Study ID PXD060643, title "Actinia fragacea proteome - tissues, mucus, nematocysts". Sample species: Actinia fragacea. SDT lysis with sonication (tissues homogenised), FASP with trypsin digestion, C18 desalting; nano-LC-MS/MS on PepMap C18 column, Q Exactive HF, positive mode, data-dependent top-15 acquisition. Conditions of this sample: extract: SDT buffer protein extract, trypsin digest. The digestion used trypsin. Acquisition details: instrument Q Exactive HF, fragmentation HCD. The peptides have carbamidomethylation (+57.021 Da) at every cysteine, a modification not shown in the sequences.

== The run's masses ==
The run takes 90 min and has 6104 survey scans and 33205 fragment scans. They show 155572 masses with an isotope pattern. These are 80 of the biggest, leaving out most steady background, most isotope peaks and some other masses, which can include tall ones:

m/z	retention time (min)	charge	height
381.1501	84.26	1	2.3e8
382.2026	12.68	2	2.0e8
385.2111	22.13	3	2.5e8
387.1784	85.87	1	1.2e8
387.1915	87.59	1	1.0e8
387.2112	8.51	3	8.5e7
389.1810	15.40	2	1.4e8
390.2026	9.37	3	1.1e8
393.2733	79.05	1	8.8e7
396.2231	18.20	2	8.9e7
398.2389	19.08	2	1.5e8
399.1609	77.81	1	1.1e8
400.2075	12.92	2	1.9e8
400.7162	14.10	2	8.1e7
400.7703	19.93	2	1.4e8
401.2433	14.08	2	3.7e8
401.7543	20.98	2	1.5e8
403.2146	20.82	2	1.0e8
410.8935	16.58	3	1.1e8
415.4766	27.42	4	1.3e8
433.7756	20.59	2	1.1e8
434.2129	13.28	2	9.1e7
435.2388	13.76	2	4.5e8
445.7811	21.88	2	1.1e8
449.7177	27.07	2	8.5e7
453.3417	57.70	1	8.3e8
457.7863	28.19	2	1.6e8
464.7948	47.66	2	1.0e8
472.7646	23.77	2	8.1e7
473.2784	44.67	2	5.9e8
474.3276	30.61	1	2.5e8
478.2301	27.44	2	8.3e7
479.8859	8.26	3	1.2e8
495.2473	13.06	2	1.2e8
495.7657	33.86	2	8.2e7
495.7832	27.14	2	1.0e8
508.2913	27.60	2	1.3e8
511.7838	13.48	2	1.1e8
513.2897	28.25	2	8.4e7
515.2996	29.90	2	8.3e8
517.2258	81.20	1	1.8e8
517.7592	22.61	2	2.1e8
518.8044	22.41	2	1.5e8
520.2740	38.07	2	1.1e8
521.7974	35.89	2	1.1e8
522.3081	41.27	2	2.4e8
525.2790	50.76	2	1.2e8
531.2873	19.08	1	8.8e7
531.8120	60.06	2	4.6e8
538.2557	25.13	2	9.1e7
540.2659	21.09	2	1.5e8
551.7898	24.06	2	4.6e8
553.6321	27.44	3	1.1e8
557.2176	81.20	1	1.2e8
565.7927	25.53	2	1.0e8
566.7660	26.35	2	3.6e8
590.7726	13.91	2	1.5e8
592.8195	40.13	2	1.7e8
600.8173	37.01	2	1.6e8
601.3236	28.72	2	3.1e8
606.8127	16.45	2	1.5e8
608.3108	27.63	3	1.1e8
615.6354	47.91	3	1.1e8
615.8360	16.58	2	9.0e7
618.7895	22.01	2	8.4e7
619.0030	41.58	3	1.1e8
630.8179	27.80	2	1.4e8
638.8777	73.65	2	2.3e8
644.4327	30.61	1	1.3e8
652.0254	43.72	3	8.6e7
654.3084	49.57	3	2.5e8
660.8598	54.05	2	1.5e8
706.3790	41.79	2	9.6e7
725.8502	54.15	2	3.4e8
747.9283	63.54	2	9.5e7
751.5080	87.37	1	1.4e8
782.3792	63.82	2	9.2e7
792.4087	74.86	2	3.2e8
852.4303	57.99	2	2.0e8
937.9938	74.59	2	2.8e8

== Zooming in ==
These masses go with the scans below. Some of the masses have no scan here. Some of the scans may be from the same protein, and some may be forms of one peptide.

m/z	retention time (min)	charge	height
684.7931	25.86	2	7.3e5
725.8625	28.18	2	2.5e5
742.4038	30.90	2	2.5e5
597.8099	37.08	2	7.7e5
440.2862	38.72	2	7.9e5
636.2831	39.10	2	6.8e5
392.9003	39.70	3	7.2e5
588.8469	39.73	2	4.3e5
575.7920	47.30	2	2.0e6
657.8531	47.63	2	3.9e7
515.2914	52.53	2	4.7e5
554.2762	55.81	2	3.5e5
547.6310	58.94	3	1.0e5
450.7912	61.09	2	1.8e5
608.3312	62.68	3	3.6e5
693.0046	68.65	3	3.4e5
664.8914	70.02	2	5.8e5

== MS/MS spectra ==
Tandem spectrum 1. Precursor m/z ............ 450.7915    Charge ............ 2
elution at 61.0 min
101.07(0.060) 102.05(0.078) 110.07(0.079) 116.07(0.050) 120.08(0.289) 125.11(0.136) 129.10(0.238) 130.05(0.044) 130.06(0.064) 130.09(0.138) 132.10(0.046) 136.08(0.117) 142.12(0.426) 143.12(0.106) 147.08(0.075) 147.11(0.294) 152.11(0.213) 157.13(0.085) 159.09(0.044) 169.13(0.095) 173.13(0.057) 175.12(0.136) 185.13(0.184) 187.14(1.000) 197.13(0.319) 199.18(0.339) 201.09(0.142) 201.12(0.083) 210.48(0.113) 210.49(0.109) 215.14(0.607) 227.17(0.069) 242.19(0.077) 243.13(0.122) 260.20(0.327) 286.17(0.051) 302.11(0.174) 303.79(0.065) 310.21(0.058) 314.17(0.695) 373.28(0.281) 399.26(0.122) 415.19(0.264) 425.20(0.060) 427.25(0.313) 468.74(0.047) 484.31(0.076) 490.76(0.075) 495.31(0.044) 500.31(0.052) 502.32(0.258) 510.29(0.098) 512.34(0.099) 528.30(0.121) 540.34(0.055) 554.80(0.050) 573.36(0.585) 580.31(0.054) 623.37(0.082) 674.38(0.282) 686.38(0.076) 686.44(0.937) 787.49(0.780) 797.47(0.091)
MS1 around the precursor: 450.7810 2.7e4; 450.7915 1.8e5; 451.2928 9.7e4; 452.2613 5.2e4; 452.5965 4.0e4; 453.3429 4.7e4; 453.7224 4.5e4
Putative peptide: LTLAELLK [near certain, 99%]
Peak assignments: 102.05 immonium E; 129.10 y1-H2O; 130.09 y1-NH3; 147.11 y1; 157.13 int(LA-CO); 185.13 int(LA); 187.14 a2; 197.13 b2-H2O; 199.18 int(LL-CO); 201.09 int(AE); 215.14 b2; 227.17 int(LL); 242.19 y2-H2O; 243.13 int(EL); 260.20 y2; 286.17 int(TLA); 310.21 b3-H2O; 314.17 int(LAE); 373.28 y3; 399.26 b4; 427.25 int(LAEL); 484.31 y4-H2O; 500.31 a5; 502.32 y4; 510.29 b5-H2O; 528.30 b5; 573.36 y5; 623.37 b6-H2O; 686.44 y6; 787.49 y7

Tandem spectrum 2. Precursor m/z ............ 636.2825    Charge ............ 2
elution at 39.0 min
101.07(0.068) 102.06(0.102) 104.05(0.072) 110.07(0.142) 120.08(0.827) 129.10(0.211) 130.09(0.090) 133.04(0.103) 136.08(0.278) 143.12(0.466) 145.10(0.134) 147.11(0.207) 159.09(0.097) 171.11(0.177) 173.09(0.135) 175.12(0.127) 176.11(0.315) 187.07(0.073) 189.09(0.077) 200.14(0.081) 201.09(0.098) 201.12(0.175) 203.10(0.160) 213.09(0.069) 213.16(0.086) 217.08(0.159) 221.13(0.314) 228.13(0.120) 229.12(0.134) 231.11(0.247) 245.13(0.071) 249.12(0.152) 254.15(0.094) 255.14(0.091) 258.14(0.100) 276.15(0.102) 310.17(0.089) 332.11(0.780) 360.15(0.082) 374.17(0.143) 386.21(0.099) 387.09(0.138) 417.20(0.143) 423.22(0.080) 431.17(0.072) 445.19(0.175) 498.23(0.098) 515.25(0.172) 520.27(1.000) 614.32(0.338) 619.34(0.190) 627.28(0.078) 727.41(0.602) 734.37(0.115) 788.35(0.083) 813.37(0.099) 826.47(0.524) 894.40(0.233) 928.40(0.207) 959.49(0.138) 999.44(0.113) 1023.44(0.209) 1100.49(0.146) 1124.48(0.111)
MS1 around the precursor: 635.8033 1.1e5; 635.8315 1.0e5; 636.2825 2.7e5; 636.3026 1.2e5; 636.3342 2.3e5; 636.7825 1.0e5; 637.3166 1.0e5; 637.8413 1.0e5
Putative peptide: FTECDVPFEK [near certain, 99%]
Peak assignments: 102.06 immonium E; 120.08 immonium F; 129.10 y1-H2O; 130.09 y1-NH3; 133.04 immonium C(cam); 147.11 y1; 221.13 a2; 231.11 b2-H2O; 249.12 b2; 258.14 y2-H2O; 276.15 y2; 310.17 y5^2+; 360.15 b3-H2O; 374.17 int(PFE); 423.22 y3; 520.27 y4; 619.34 y5; 627.28 prec-H2O^2+; 734.37 y6; 894.40 y7; 1023.44 y8; 1124.48 y9

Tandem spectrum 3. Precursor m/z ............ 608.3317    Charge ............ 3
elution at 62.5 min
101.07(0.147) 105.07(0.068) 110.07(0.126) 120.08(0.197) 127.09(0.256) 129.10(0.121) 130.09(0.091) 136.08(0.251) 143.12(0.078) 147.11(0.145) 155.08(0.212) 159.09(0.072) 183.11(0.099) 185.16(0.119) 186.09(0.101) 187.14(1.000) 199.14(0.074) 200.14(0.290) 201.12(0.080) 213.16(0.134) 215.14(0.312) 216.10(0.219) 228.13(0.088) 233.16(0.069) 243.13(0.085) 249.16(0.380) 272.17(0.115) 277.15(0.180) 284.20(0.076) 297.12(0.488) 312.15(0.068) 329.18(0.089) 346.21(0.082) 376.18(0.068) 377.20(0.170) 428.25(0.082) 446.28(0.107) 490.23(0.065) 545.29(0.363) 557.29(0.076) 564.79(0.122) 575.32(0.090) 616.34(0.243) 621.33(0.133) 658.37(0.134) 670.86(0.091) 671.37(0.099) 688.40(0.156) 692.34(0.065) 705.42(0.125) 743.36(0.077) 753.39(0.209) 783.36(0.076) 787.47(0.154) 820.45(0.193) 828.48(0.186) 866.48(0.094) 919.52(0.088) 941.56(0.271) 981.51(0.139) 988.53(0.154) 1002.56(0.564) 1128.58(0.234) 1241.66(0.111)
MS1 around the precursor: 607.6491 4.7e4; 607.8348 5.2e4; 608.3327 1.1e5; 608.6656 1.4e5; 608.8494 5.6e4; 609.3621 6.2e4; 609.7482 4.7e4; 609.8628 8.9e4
Putative peptide: GPSQIVIFDIHALQER [near certain, 99%]
Peak assignments: 101.07 immonium Q; 110.07 immonium H; 120.08 immonium F; 127.09 a2; 155.08 b2; 329.18 int(SQI); 376.18 int(IFD); 377.20 y6^2+; 428.25 int(SQIV); 564.79 y9^2+; 616.34 y5; 621.33 y10^2+; 670.86 y11^2+; 671.37 y11^2+ isotope; 753.39 y6; 866.48 y7; 981.51 y8; 1128.58 y9; 1241.66 y10

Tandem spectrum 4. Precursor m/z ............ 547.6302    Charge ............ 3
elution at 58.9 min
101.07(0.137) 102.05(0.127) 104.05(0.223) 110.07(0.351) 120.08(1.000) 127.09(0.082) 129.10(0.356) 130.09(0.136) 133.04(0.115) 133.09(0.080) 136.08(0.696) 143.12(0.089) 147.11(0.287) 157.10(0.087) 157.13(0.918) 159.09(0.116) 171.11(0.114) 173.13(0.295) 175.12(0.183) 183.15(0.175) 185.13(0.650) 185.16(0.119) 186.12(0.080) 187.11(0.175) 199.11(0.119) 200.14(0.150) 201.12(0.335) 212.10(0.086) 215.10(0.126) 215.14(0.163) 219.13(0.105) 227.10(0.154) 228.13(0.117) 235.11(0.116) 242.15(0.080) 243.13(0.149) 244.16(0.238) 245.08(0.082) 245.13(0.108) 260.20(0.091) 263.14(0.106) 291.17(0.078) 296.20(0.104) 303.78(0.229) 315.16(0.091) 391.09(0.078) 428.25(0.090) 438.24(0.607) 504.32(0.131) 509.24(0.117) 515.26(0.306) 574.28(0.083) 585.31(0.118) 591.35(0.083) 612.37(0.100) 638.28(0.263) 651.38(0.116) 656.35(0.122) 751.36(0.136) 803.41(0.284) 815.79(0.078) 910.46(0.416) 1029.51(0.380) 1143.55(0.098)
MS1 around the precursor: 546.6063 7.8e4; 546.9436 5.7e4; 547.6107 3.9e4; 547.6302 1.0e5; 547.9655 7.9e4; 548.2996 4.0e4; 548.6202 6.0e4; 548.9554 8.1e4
Putative peptide: IAISLNPEFAFPGHK [near certain, 99%]
Peak assignments: 102.05 immonium E; 110.07 immonium H; 120.08 immonium F; 129.10 y1-H2O; 130.09 y1-NH3; 147.11 y1; 157.13 a2; 173.13 int(IS-CO); 185.13 b2; 199.11 int(PE-CO); 200.14 int(LN-CO); 201.12 int(IS); 212.10 int(NP); 227.10 int(PE); 228.13 int(LN); 245.13 int(FP); 315.16 int(SLN); 428.25 int(ISLN); 438.24 y4; 515.26 y9^2+; 585.31 y5; 612.37 b6; 656.35 y6; 803.41 y7; 1029.51 y9; 1143.55 y10

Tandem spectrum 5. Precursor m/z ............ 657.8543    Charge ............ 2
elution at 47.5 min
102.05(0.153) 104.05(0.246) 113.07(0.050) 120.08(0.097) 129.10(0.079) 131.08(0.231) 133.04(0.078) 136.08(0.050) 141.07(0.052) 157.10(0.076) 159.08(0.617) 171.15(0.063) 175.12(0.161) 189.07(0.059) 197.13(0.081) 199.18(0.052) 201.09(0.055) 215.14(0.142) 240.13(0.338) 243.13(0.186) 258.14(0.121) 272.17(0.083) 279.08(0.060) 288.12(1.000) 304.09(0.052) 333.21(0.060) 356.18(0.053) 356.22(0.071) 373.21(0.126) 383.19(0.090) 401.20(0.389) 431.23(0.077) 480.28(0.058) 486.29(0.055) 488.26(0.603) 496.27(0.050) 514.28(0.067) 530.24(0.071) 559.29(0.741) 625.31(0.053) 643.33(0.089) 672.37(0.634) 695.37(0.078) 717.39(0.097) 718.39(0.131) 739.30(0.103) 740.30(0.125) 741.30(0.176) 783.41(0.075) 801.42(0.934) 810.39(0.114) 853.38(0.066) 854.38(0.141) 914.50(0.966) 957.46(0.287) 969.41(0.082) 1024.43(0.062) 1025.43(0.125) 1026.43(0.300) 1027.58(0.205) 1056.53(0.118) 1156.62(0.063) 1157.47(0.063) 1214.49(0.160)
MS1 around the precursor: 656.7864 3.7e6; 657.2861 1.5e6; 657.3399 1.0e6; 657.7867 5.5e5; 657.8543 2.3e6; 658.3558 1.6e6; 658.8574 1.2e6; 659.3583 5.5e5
Putative peptide: no confident match

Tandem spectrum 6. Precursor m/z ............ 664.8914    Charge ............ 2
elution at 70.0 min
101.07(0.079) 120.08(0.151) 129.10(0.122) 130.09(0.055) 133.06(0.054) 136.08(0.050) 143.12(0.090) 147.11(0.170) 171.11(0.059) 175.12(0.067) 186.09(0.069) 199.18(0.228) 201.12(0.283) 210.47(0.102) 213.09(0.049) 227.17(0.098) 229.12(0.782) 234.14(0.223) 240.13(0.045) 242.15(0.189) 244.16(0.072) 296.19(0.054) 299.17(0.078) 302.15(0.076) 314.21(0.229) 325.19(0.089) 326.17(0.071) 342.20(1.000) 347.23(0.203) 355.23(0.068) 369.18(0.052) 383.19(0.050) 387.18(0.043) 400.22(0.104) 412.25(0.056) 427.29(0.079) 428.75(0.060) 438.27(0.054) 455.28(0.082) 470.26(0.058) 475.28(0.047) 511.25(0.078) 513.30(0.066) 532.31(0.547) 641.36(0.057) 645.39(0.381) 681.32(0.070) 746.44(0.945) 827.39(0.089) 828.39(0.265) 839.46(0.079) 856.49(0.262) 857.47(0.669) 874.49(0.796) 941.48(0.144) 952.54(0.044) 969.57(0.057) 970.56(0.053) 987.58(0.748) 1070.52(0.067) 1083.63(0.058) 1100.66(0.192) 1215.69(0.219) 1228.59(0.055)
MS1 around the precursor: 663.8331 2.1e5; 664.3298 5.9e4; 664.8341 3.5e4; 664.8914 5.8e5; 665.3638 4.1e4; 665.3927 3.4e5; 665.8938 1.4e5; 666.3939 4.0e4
Putative peptide: IDIIQTLGQLSK [near certain, 99%]
Peak assignments: 101.07 immonium Q; 129.10 y1-H2O; 130.09 y1-NH3; 143.12 int(LG-CO); 147.11 y1; 171.11 int(LG); 186.09 int(GQ); 199.18 int(II-CO); 201.12 a2; 227.17 int(II); 229.12 b2; 234.14 y2; 242.15 int(IQ); 299.17 int(LGQ); 314.21 a3; 342.20 b3; 347.23 y3; 355.23 int(IIQ); 400.22 int(QTLG); 412.25 int(LGQL); 427.29 a4; 428.75 y8-H2O^2+; 455.28 b4; 470.26 int(DIIQ); 475.28 y4; 532.31 y5; 645.39 y6; 746.44 y7; 856.49 y8-H2O; 857.47 y8-NH3; 874.49 y8; 969.57 y9-H2O; 970.56 y9-NH3; 987.58 y9; 1083.63 y10-NH3; 1100.66 y10; 1215.69 y11

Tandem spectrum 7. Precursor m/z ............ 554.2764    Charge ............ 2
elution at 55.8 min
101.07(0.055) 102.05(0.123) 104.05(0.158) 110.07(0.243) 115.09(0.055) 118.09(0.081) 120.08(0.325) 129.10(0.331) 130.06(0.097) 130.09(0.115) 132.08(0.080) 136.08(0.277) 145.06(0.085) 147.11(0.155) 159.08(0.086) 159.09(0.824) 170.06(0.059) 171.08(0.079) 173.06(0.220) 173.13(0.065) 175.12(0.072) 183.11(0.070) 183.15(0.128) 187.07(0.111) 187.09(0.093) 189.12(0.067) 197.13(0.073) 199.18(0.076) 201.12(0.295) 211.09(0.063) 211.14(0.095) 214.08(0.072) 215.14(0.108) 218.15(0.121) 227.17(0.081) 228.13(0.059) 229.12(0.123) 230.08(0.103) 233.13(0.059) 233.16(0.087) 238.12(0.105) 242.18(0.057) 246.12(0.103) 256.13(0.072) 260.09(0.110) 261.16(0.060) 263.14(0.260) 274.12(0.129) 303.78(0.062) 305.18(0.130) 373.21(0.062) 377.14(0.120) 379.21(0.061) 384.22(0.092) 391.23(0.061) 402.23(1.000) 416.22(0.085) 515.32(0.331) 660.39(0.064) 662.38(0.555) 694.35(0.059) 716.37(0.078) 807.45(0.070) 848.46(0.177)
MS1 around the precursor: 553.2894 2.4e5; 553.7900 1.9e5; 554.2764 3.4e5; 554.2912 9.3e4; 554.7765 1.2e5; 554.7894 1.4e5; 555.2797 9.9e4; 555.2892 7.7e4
Putative peptide: DGSWFLPSAK [near certain, 99%]
Peak assignments: 120.08 immonium F; 129.10 y1-H2O; 130.09 y1-NH3; 145.06 a2; 147.11 y1; 159.08 int(SA); 159.09 immonium W; 173.06 b2; 183.15 int(LP-CO); 201.12 y2-NH3; 211.14 int(LP); 218.15 y2; 233.16 int(FL-CO); 238.12 int(PSA-H2O); 246.12 int(SW-CO); 256.13 int(PSA); 260.09 b3; 261.16 int(FL); 274.12 int(SW); 305.18 y3; 384.22 y4-H2O; 402.23 y4; 416.22 y7-NH3^2+; 515.32 y5; 662.38 y6; 848.46 y7

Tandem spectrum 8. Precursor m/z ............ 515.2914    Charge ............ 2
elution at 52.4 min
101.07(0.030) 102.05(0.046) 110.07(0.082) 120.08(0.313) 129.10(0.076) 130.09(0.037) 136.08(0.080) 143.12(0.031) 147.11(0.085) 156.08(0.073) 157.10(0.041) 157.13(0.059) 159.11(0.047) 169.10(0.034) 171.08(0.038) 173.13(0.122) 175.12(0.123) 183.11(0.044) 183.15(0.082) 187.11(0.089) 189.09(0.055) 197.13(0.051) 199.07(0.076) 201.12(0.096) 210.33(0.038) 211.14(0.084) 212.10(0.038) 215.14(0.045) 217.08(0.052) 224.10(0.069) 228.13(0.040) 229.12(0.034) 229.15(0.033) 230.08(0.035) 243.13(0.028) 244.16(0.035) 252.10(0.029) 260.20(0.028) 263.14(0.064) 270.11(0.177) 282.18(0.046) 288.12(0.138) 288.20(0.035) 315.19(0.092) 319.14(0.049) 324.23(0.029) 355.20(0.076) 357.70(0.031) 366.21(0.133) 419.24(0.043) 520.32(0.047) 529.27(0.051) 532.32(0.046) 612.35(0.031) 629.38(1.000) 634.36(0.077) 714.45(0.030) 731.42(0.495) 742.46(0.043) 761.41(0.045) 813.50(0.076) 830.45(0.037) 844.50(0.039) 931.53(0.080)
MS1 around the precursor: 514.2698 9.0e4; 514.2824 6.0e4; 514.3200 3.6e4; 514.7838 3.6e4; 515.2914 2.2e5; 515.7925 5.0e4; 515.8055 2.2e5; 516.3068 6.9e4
Putative peptide: ESAIPLLMR [near certain, 99%]
Peak assignments: 102.05 a1; 175.12 y1; 189.09 a2; 199.07 b2-H2O; 217.08 b2; 270.11 b3-H2O; 282.18 int(AIP); 288.12 b3; 315.19 y5^2+; 324.23 int(IPL); 419.24 y3; 532.32 y4; 612.35 y5-NH3; 629.38 y5; 742.46 y6; 813.50 y7

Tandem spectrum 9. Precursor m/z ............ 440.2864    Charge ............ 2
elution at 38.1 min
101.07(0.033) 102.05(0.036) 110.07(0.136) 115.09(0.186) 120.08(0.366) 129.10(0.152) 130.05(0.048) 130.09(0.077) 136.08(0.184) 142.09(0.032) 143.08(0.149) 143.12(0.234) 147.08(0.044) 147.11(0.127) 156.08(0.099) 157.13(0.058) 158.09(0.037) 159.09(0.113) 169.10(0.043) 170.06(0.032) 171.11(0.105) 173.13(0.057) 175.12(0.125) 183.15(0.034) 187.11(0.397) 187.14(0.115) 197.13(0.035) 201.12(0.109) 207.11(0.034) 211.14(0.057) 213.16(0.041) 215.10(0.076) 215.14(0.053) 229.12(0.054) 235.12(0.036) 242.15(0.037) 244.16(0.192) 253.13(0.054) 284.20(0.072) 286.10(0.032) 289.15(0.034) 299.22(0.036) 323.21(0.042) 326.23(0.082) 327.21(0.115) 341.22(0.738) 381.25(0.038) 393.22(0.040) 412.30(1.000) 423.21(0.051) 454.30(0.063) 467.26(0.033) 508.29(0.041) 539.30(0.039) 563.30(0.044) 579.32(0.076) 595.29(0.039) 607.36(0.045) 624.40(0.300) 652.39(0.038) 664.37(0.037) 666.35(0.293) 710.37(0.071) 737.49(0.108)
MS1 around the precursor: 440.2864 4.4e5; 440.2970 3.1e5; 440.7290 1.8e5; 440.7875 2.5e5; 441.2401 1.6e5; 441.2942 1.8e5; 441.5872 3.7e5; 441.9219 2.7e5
Putative peptide: AALGLLPPK [near certain, 99%]
Peak assignments: 115.09 a2; 129.10 y1-H2O; 130.09 y1-NH3; 143.08 b2; 147.11 y1; 242.15 int(ALG); 244.16 y2; 284.20 y5^2+; 323.21 y3-H2O; 341.22 y3; 381.25 int(GLLP); 454.30 y4; 624.40 y6; 737.49 y7

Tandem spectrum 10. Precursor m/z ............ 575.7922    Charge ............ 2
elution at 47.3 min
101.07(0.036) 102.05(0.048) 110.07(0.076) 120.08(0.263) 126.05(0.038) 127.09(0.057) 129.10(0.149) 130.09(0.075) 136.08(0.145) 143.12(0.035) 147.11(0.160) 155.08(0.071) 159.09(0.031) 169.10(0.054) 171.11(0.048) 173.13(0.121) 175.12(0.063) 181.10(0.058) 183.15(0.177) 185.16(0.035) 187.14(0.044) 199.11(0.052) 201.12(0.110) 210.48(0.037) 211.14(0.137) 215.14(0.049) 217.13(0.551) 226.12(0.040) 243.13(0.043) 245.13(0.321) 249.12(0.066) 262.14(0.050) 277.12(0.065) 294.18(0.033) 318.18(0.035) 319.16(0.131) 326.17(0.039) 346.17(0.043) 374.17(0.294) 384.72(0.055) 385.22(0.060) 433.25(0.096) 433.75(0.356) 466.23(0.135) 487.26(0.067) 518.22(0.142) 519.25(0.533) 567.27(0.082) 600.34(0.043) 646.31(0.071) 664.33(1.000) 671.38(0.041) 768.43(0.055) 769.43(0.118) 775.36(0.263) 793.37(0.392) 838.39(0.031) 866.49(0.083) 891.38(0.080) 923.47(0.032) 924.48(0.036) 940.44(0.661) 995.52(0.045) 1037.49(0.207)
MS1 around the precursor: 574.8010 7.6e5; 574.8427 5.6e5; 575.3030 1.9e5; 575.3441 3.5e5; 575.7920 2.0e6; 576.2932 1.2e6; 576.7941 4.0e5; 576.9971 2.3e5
Putative peptide: LPFDMSEAIK [near certain, 99%]
Peak assignments: 102.05 immonium E; 120.08 immonium F; 129.10 y1-H2O; 130.09 y1-NH3; 147.11 y1; 183.15 a2; 211.14 b2; 519.25 y9^2+; 567.27 prec-NH3^2+; 775.36 y7-H2O; 793.37 y7; 891.38 b8; 940.44 y8; 1037.49 y9

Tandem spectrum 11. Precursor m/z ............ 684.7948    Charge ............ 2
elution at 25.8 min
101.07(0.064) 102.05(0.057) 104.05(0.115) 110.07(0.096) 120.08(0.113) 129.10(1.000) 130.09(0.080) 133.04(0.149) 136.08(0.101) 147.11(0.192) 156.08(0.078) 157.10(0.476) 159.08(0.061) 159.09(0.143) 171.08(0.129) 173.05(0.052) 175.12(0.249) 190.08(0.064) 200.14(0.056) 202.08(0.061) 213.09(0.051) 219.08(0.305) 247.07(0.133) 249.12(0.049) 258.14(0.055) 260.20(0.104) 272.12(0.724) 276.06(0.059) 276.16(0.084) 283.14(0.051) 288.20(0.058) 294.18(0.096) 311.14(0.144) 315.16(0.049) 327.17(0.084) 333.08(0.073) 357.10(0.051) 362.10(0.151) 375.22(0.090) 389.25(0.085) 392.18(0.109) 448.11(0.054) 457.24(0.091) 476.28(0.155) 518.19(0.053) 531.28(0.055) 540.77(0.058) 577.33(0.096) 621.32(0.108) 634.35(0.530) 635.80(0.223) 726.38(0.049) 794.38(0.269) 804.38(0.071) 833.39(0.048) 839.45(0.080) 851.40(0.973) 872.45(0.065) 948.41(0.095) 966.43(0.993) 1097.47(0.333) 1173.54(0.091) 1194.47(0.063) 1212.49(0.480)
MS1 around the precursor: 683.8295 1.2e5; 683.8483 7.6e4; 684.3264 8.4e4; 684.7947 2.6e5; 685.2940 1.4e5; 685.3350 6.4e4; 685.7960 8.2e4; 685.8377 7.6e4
Putative peptide: GVDMDGCGTSTIR [near certain, 99%]
Peak assignments: 104.05 immonium M; 129.10 a2; 133.04 immonium C(cam); 157.10 b2; 159.08 int(GT); 173.05 int(DG); 175.12 y1; 219.08 int(DM-CO); 247.07 int(DM); 272.12 b3; 288.20 y2; 333.08 int(DGC); 362.10 int(DMD); 389.25 y3; 476.28 y4; 518.19 b5; 577.33 y5; 634.35 y6; 794.38 y7; 833.39 y8-H2O; 851.40 y8; 948.41 y9-H2O; 966.43 y9; 1097.47 y10; 1194.47 b12; 1212.49 y11

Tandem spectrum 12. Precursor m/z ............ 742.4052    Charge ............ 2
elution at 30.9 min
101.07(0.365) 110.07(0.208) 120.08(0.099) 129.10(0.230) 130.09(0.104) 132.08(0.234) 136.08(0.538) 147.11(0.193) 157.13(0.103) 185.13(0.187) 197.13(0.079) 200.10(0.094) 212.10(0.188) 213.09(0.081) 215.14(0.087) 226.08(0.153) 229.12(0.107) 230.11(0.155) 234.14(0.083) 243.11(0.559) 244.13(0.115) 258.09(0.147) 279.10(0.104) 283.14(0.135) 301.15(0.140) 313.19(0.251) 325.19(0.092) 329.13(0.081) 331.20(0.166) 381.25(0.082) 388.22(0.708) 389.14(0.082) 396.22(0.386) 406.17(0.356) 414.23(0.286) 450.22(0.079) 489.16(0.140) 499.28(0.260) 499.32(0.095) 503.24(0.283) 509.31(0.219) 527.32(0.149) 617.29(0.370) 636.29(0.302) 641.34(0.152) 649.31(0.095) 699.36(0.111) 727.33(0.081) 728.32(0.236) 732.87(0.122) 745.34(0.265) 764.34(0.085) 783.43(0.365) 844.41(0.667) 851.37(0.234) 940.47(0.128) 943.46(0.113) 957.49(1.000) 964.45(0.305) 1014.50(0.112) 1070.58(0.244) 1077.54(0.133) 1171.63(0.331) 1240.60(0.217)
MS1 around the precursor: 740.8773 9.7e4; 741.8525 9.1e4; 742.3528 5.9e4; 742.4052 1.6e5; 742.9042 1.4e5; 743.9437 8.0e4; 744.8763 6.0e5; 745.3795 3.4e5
Putative peptide: IAQTIIVQNN(deam)GPSK [near certain, 99%]
Peak assignments: 101.07 immonium Q; 129.10 y1-H2O; 130.09 y1-NH3; 147.11 y1; 157.13 a2; 185.13 b2; 197.13 int(TI-H2O); 200.10 int(AQ); 212.10 int(QT-H2O); 215.14 int(TI); 230.11 int(QT); 234.14 y2; 243.11 int(QN); 283.14 int(AQT-H2O); 301.15 int(AQT); 313.19 b3; 331.20 y3; 388.22 y4; 396.22 b4-H2O; 414.23 b4; 499.32 a5; 503.24 y5; 509.31 b5-H2O; 527.32 b5; 617.29 y6; 641.34 y12-H2O^2+; 727.33 y7-H2O; 728.32 y7-NH3; 745.34 y7; 844.41 y8; 940.47 y9-NH3; 957.49 y9; 1070.58 y10; 1171.63 y11

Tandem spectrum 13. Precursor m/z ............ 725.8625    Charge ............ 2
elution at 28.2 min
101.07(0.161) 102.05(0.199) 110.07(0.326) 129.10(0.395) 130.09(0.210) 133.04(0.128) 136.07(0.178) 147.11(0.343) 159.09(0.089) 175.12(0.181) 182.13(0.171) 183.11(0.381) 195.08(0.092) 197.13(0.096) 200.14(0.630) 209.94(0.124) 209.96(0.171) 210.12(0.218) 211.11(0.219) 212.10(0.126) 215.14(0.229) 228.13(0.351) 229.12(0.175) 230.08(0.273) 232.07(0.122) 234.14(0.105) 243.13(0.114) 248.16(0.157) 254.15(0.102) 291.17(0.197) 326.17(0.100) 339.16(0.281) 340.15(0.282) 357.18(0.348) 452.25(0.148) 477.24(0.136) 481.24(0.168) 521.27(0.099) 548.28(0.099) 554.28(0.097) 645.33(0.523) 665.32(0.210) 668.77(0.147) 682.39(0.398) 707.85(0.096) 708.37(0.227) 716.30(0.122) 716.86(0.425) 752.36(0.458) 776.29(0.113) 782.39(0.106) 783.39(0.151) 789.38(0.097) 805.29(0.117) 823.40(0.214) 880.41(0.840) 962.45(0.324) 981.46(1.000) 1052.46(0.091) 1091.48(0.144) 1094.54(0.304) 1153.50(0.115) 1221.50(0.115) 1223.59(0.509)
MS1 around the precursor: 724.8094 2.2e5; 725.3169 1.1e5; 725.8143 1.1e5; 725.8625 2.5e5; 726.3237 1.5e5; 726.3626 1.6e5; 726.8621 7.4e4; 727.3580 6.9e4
Putative peptide: QVELTGASGSCITK [near certain, 99%]
Peak assignments: 101.07 a1; 102.05 immonium E; 129.10 y1-H2O; 130.09 y1-NH3; 133.04 immonium C(cam); 147.11 y1; 197.13 int(LT-H2O); 200.14 a2; 210.12 b2-H2O; 211.11 b2-NH3; 215.14 int(LT); 228.13 b2; 229.12 int(VE); 243.13 int(EL); 248.16 y2; 339.16 b3-H2O; 340.15 b3-NH3; 357.18 b3; 452.25 b4-H2O; 521.27 y4; 554.28 b5-NH3; 665.32 y6; 716.86 prec-H2O^2+; 752.36 y7; 823.40 y8; 880.41 y9; 981.46 y10; 1094.54 y11; 1223.59 y12

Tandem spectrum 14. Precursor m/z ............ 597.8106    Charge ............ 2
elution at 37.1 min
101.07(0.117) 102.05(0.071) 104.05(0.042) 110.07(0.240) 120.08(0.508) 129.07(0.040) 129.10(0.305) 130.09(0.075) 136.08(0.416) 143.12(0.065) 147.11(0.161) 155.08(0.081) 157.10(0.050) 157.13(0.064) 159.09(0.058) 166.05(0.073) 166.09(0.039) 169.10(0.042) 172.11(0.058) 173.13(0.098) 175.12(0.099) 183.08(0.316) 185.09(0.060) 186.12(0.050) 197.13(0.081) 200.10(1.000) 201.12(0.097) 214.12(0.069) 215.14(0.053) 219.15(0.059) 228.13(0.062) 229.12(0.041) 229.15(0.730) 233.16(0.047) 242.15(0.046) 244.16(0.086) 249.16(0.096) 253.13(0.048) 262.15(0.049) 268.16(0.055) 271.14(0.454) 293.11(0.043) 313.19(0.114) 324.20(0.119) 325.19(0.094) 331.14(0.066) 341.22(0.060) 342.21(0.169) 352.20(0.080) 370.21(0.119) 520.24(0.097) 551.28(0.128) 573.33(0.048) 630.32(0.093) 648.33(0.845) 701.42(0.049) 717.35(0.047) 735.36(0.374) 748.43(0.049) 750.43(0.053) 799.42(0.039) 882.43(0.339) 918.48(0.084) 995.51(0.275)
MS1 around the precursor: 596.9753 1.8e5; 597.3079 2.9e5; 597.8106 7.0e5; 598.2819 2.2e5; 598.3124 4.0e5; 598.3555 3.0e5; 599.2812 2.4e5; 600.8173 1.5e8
Putative peptide: AQIFSPPSGYK [near certain, 99%]
Peak assignments: 101.07 immonium Q; 120.08 immonium F; 129.10 y1-H2O; 130.09 y1-NH3; 136.08 immonium Y; 147.11 y1; 157.10 int(SP-CO); 172.11 a2; 183.08 b2-NH3; 185.09 int(SP); 200.10 b2; 242.15 int(QI); 313.19 b3; 551.28 y5; 630.32 y6-H2O; 648.33 y6; 717.35 y7-H2O; 735.36 y7; 882.43 y8; 995.51 y9

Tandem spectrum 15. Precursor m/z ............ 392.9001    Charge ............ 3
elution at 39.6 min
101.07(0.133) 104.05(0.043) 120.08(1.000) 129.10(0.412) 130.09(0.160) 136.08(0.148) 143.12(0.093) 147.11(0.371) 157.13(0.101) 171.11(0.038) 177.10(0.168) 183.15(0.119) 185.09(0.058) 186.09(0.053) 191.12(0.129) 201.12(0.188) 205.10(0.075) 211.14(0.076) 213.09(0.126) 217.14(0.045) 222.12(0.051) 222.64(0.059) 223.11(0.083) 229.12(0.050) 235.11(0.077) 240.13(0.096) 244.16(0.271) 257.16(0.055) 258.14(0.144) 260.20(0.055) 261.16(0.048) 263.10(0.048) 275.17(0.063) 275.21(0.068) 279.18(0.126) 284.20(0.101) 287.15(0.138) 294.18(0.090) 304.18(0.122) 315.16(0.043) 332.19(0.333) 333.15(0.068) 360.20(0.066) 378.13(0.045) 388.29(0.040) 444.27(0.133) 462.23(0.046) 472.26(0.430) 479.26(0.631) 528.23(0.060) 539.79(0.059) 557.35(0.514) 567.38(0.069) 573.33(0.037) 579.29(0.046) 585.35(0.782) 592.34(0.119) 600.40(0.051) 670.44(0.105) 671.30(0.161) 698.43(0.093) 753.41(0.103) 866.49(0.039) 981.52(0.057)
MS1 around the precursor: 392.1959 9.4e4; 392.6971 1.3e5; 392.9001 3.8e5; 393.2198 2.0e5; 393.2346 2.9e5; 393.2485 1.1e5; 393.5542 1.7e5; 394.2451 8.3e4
Putative peptide: FRPALIFGQK [near certain, 99%]
Peak assignments: 101.07 immonium Q; 120.08 immonium F; 129.10 y1-H2O; 130.09 y1-NH3; 147.11 y1; 177.10 int(FG-CO); 186.09 int(GQ); 205.10 int(FG); 240.13 y4^2+; 257.16 y2-H2O; 258.14 y2-NH3; 261.16 int(IF); 275.17 y2; 287.15 b2-NH3; 304.18 b2; 315.16 y3-NH3; 332.19 y3; 333.15 int(FGQ); 444.27 a4; 462.23 y4-NH3; 472.26 b4; 479.26 y4; 557.35 a5; 585.35 b5; 592.34 y5; 670.44 a6; 698.43 b6
Further peaks fit a co-eluting peptide: VPDISDYIKK (3+), giving 275.21 y2; 388.29 y3; 753.41 y6; 866.49 y7; 981.52 y8

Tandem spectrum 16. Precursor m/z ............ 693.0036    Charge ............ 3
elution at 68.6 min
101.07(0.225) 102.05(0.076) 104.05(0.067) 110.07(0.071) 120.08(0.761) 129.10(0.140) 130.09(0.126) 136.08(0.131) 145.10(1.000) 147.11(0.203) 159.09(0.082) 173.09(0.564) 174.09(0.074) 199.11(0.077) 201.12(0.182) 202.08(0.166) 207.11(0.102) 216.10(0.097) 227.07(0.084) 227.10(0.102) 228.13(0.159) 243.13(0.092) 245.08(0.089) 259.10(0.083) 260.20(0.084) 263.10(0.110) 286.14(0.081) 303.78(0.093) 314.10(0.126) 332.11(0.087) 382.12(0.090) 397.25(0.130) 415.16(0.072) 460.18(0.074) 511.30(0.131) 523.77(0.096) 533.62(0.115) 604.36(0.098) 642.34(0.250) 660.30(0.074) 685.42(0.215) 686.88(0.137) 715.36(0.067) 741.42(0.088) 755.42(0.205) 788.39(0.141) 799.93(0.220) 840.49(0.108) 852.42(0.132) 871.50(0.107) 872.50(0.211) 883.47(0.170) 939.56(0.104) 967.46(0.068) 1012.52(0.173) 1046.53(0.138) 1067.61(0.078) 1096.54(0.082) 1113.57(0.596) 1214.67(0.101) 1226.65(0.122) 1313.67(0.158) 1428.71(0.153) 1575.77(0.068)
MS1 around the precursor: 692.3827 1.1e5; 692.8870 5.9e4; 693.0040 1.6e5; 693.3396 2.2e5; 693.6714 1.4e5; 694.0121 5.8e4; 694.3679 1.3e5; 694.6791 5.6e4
Putative peptide: TANSGAFDSISE(me)QLMNHLK [likely, 65%]
Peak assignments: 101.07 immonium Q; 104.05 immonium M; 110.07 immonium H; 120.08 immonium F; 129.10 y1-H2O; 130.09 y1-NH3; 145.10 a2; 147.11 y1; 173.09 b2; 174.09 int(NS-CO); 201.12 int(SI); 202.08 int(NS); 216.10 int(SGA); 259.10 int(NSG); 260.20 y2; 263.10 int(FD); 397.25 y3; 511.30 y4; 642.34 y5; 755.42 y6; 788.39 y13^2+; 852.42 y15^2+; 883.47 y7; 1096.54 y9-NH3; 1113.57 y9; 1226.65 y10; 1313.67 y11; 1428.71 y12; 1575.77 y13

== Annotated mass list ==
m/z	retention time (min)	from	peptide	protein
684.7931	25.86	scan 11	GVDMDGCGTSTIR	(S)-3-amino-2-methylpropionate transaminase (A0A6P8IM98)
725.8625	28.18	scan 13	QVELTGASGSCITK	Integrin alpha-9-like isoform X1 (A0A6P8J1S0)
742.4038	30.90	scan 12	IAQTIIVQNN(deam)GPSK	Integrin alpha-9-like isoform X1 (A0A6P8J1S0)
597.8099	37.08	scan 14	AQIFSPPSGYK	Integrin alpha-9-like isoform X1 (A0A6P8J1S0)
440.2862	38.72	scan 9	AALGLLPPK	(S)-3-amino-2-methylpropionate transaminase (A0A6P8IM98)
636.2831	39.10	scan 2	FTECDVPFEK	Ribose-phosphate pyrophosphokinase 4-like (A0A6P8J9A0)
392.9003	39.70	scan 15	FRPALIFGQK	(S)-3-amino-2-methylpropionate transaminase (A0A6P8IM98)
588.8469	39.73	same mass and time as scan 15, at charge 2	FRPALIFGQK	(S)-3-amino-2-methylpropionate transaminase (A0A6P8IM98)
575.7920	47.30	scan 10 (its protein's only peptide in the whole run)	LPFDMSEAIK	Uncharacterized protein LOC116292684 (A0A6P8HHL7) (rests on one peptide)
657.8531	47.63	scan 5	unknown	-
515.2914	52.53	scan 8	ESAIPLLMR	Ribose-phosphate pyrophosphokinase 4-like (A0A6P8J9A0)
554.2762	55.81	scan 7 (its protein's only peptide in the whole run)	DGSWFLPSAK	3-mercaptopyruvate sulfurtransferase-like (A0A6P8HFY5) (rests on one peptide)
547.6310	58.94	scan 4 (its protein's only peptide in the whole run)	IAISLNPEFAFPGHK	Protein unc-45 homolog B (A0A6P8J088) (rests on one peptide)
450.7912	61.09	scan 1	LTLAELLK	Dynein heavy chain 8, axonemal-like (A0A6P8HT80)
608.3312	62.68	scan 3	GPSQIVIFDIHALQER	Ribose-phosphate pyrophosphokinase 4-like (A0A6P8J9A0)
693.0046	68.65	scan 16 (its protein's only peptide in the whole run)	TANSGAFDSISE(me)QLMNHLK (uncertain)	Polyamine-modulated factor 1-like isoform X1 (A0A6P8J3A2), if the peptide is right (rests on one peptide)
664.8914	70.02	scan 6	IDIIQTLGQLSK	Dynein heavy chain 8, axonemal-like (A0A6P8HT80)

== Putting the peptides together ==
- Scans 1 and 6: 2 peptides of Dynein heavy chain 8, axonemal-like (LOC116295803, A0A6P8HT80, Actinia tenebrosa). These scans cover residues 528-539 and 4061-4068 of its 5227 residues.
- Scans 2, 3 and 8: 3 peptides of Ribose-phosphate pyrophosphokinase 4-like (LOC116308110, A0A6P8J9A0, Actinia tenebrosa). These scans cover residues 160-175, 187-195 and 297-306 of its 346 residues.
- Scans 9, 11 and 15: 3 peptides of (S)-3-amino-2-methylpropionate transaminase (LOC116302375, A0A6P8IM98, Actinia tenebrosa). These scans cover residues 126-134 and 458-480 of its 505 residues.
- Scans 12, 13 and 14: 3 peptides of Integrin alpha-9-like isoform X1 (LOC116307695, A0A6P8J1S0, Actinia tenebrosa). These scans cover residues 28-38, 808-821 and 848-861 of its 1033 residues.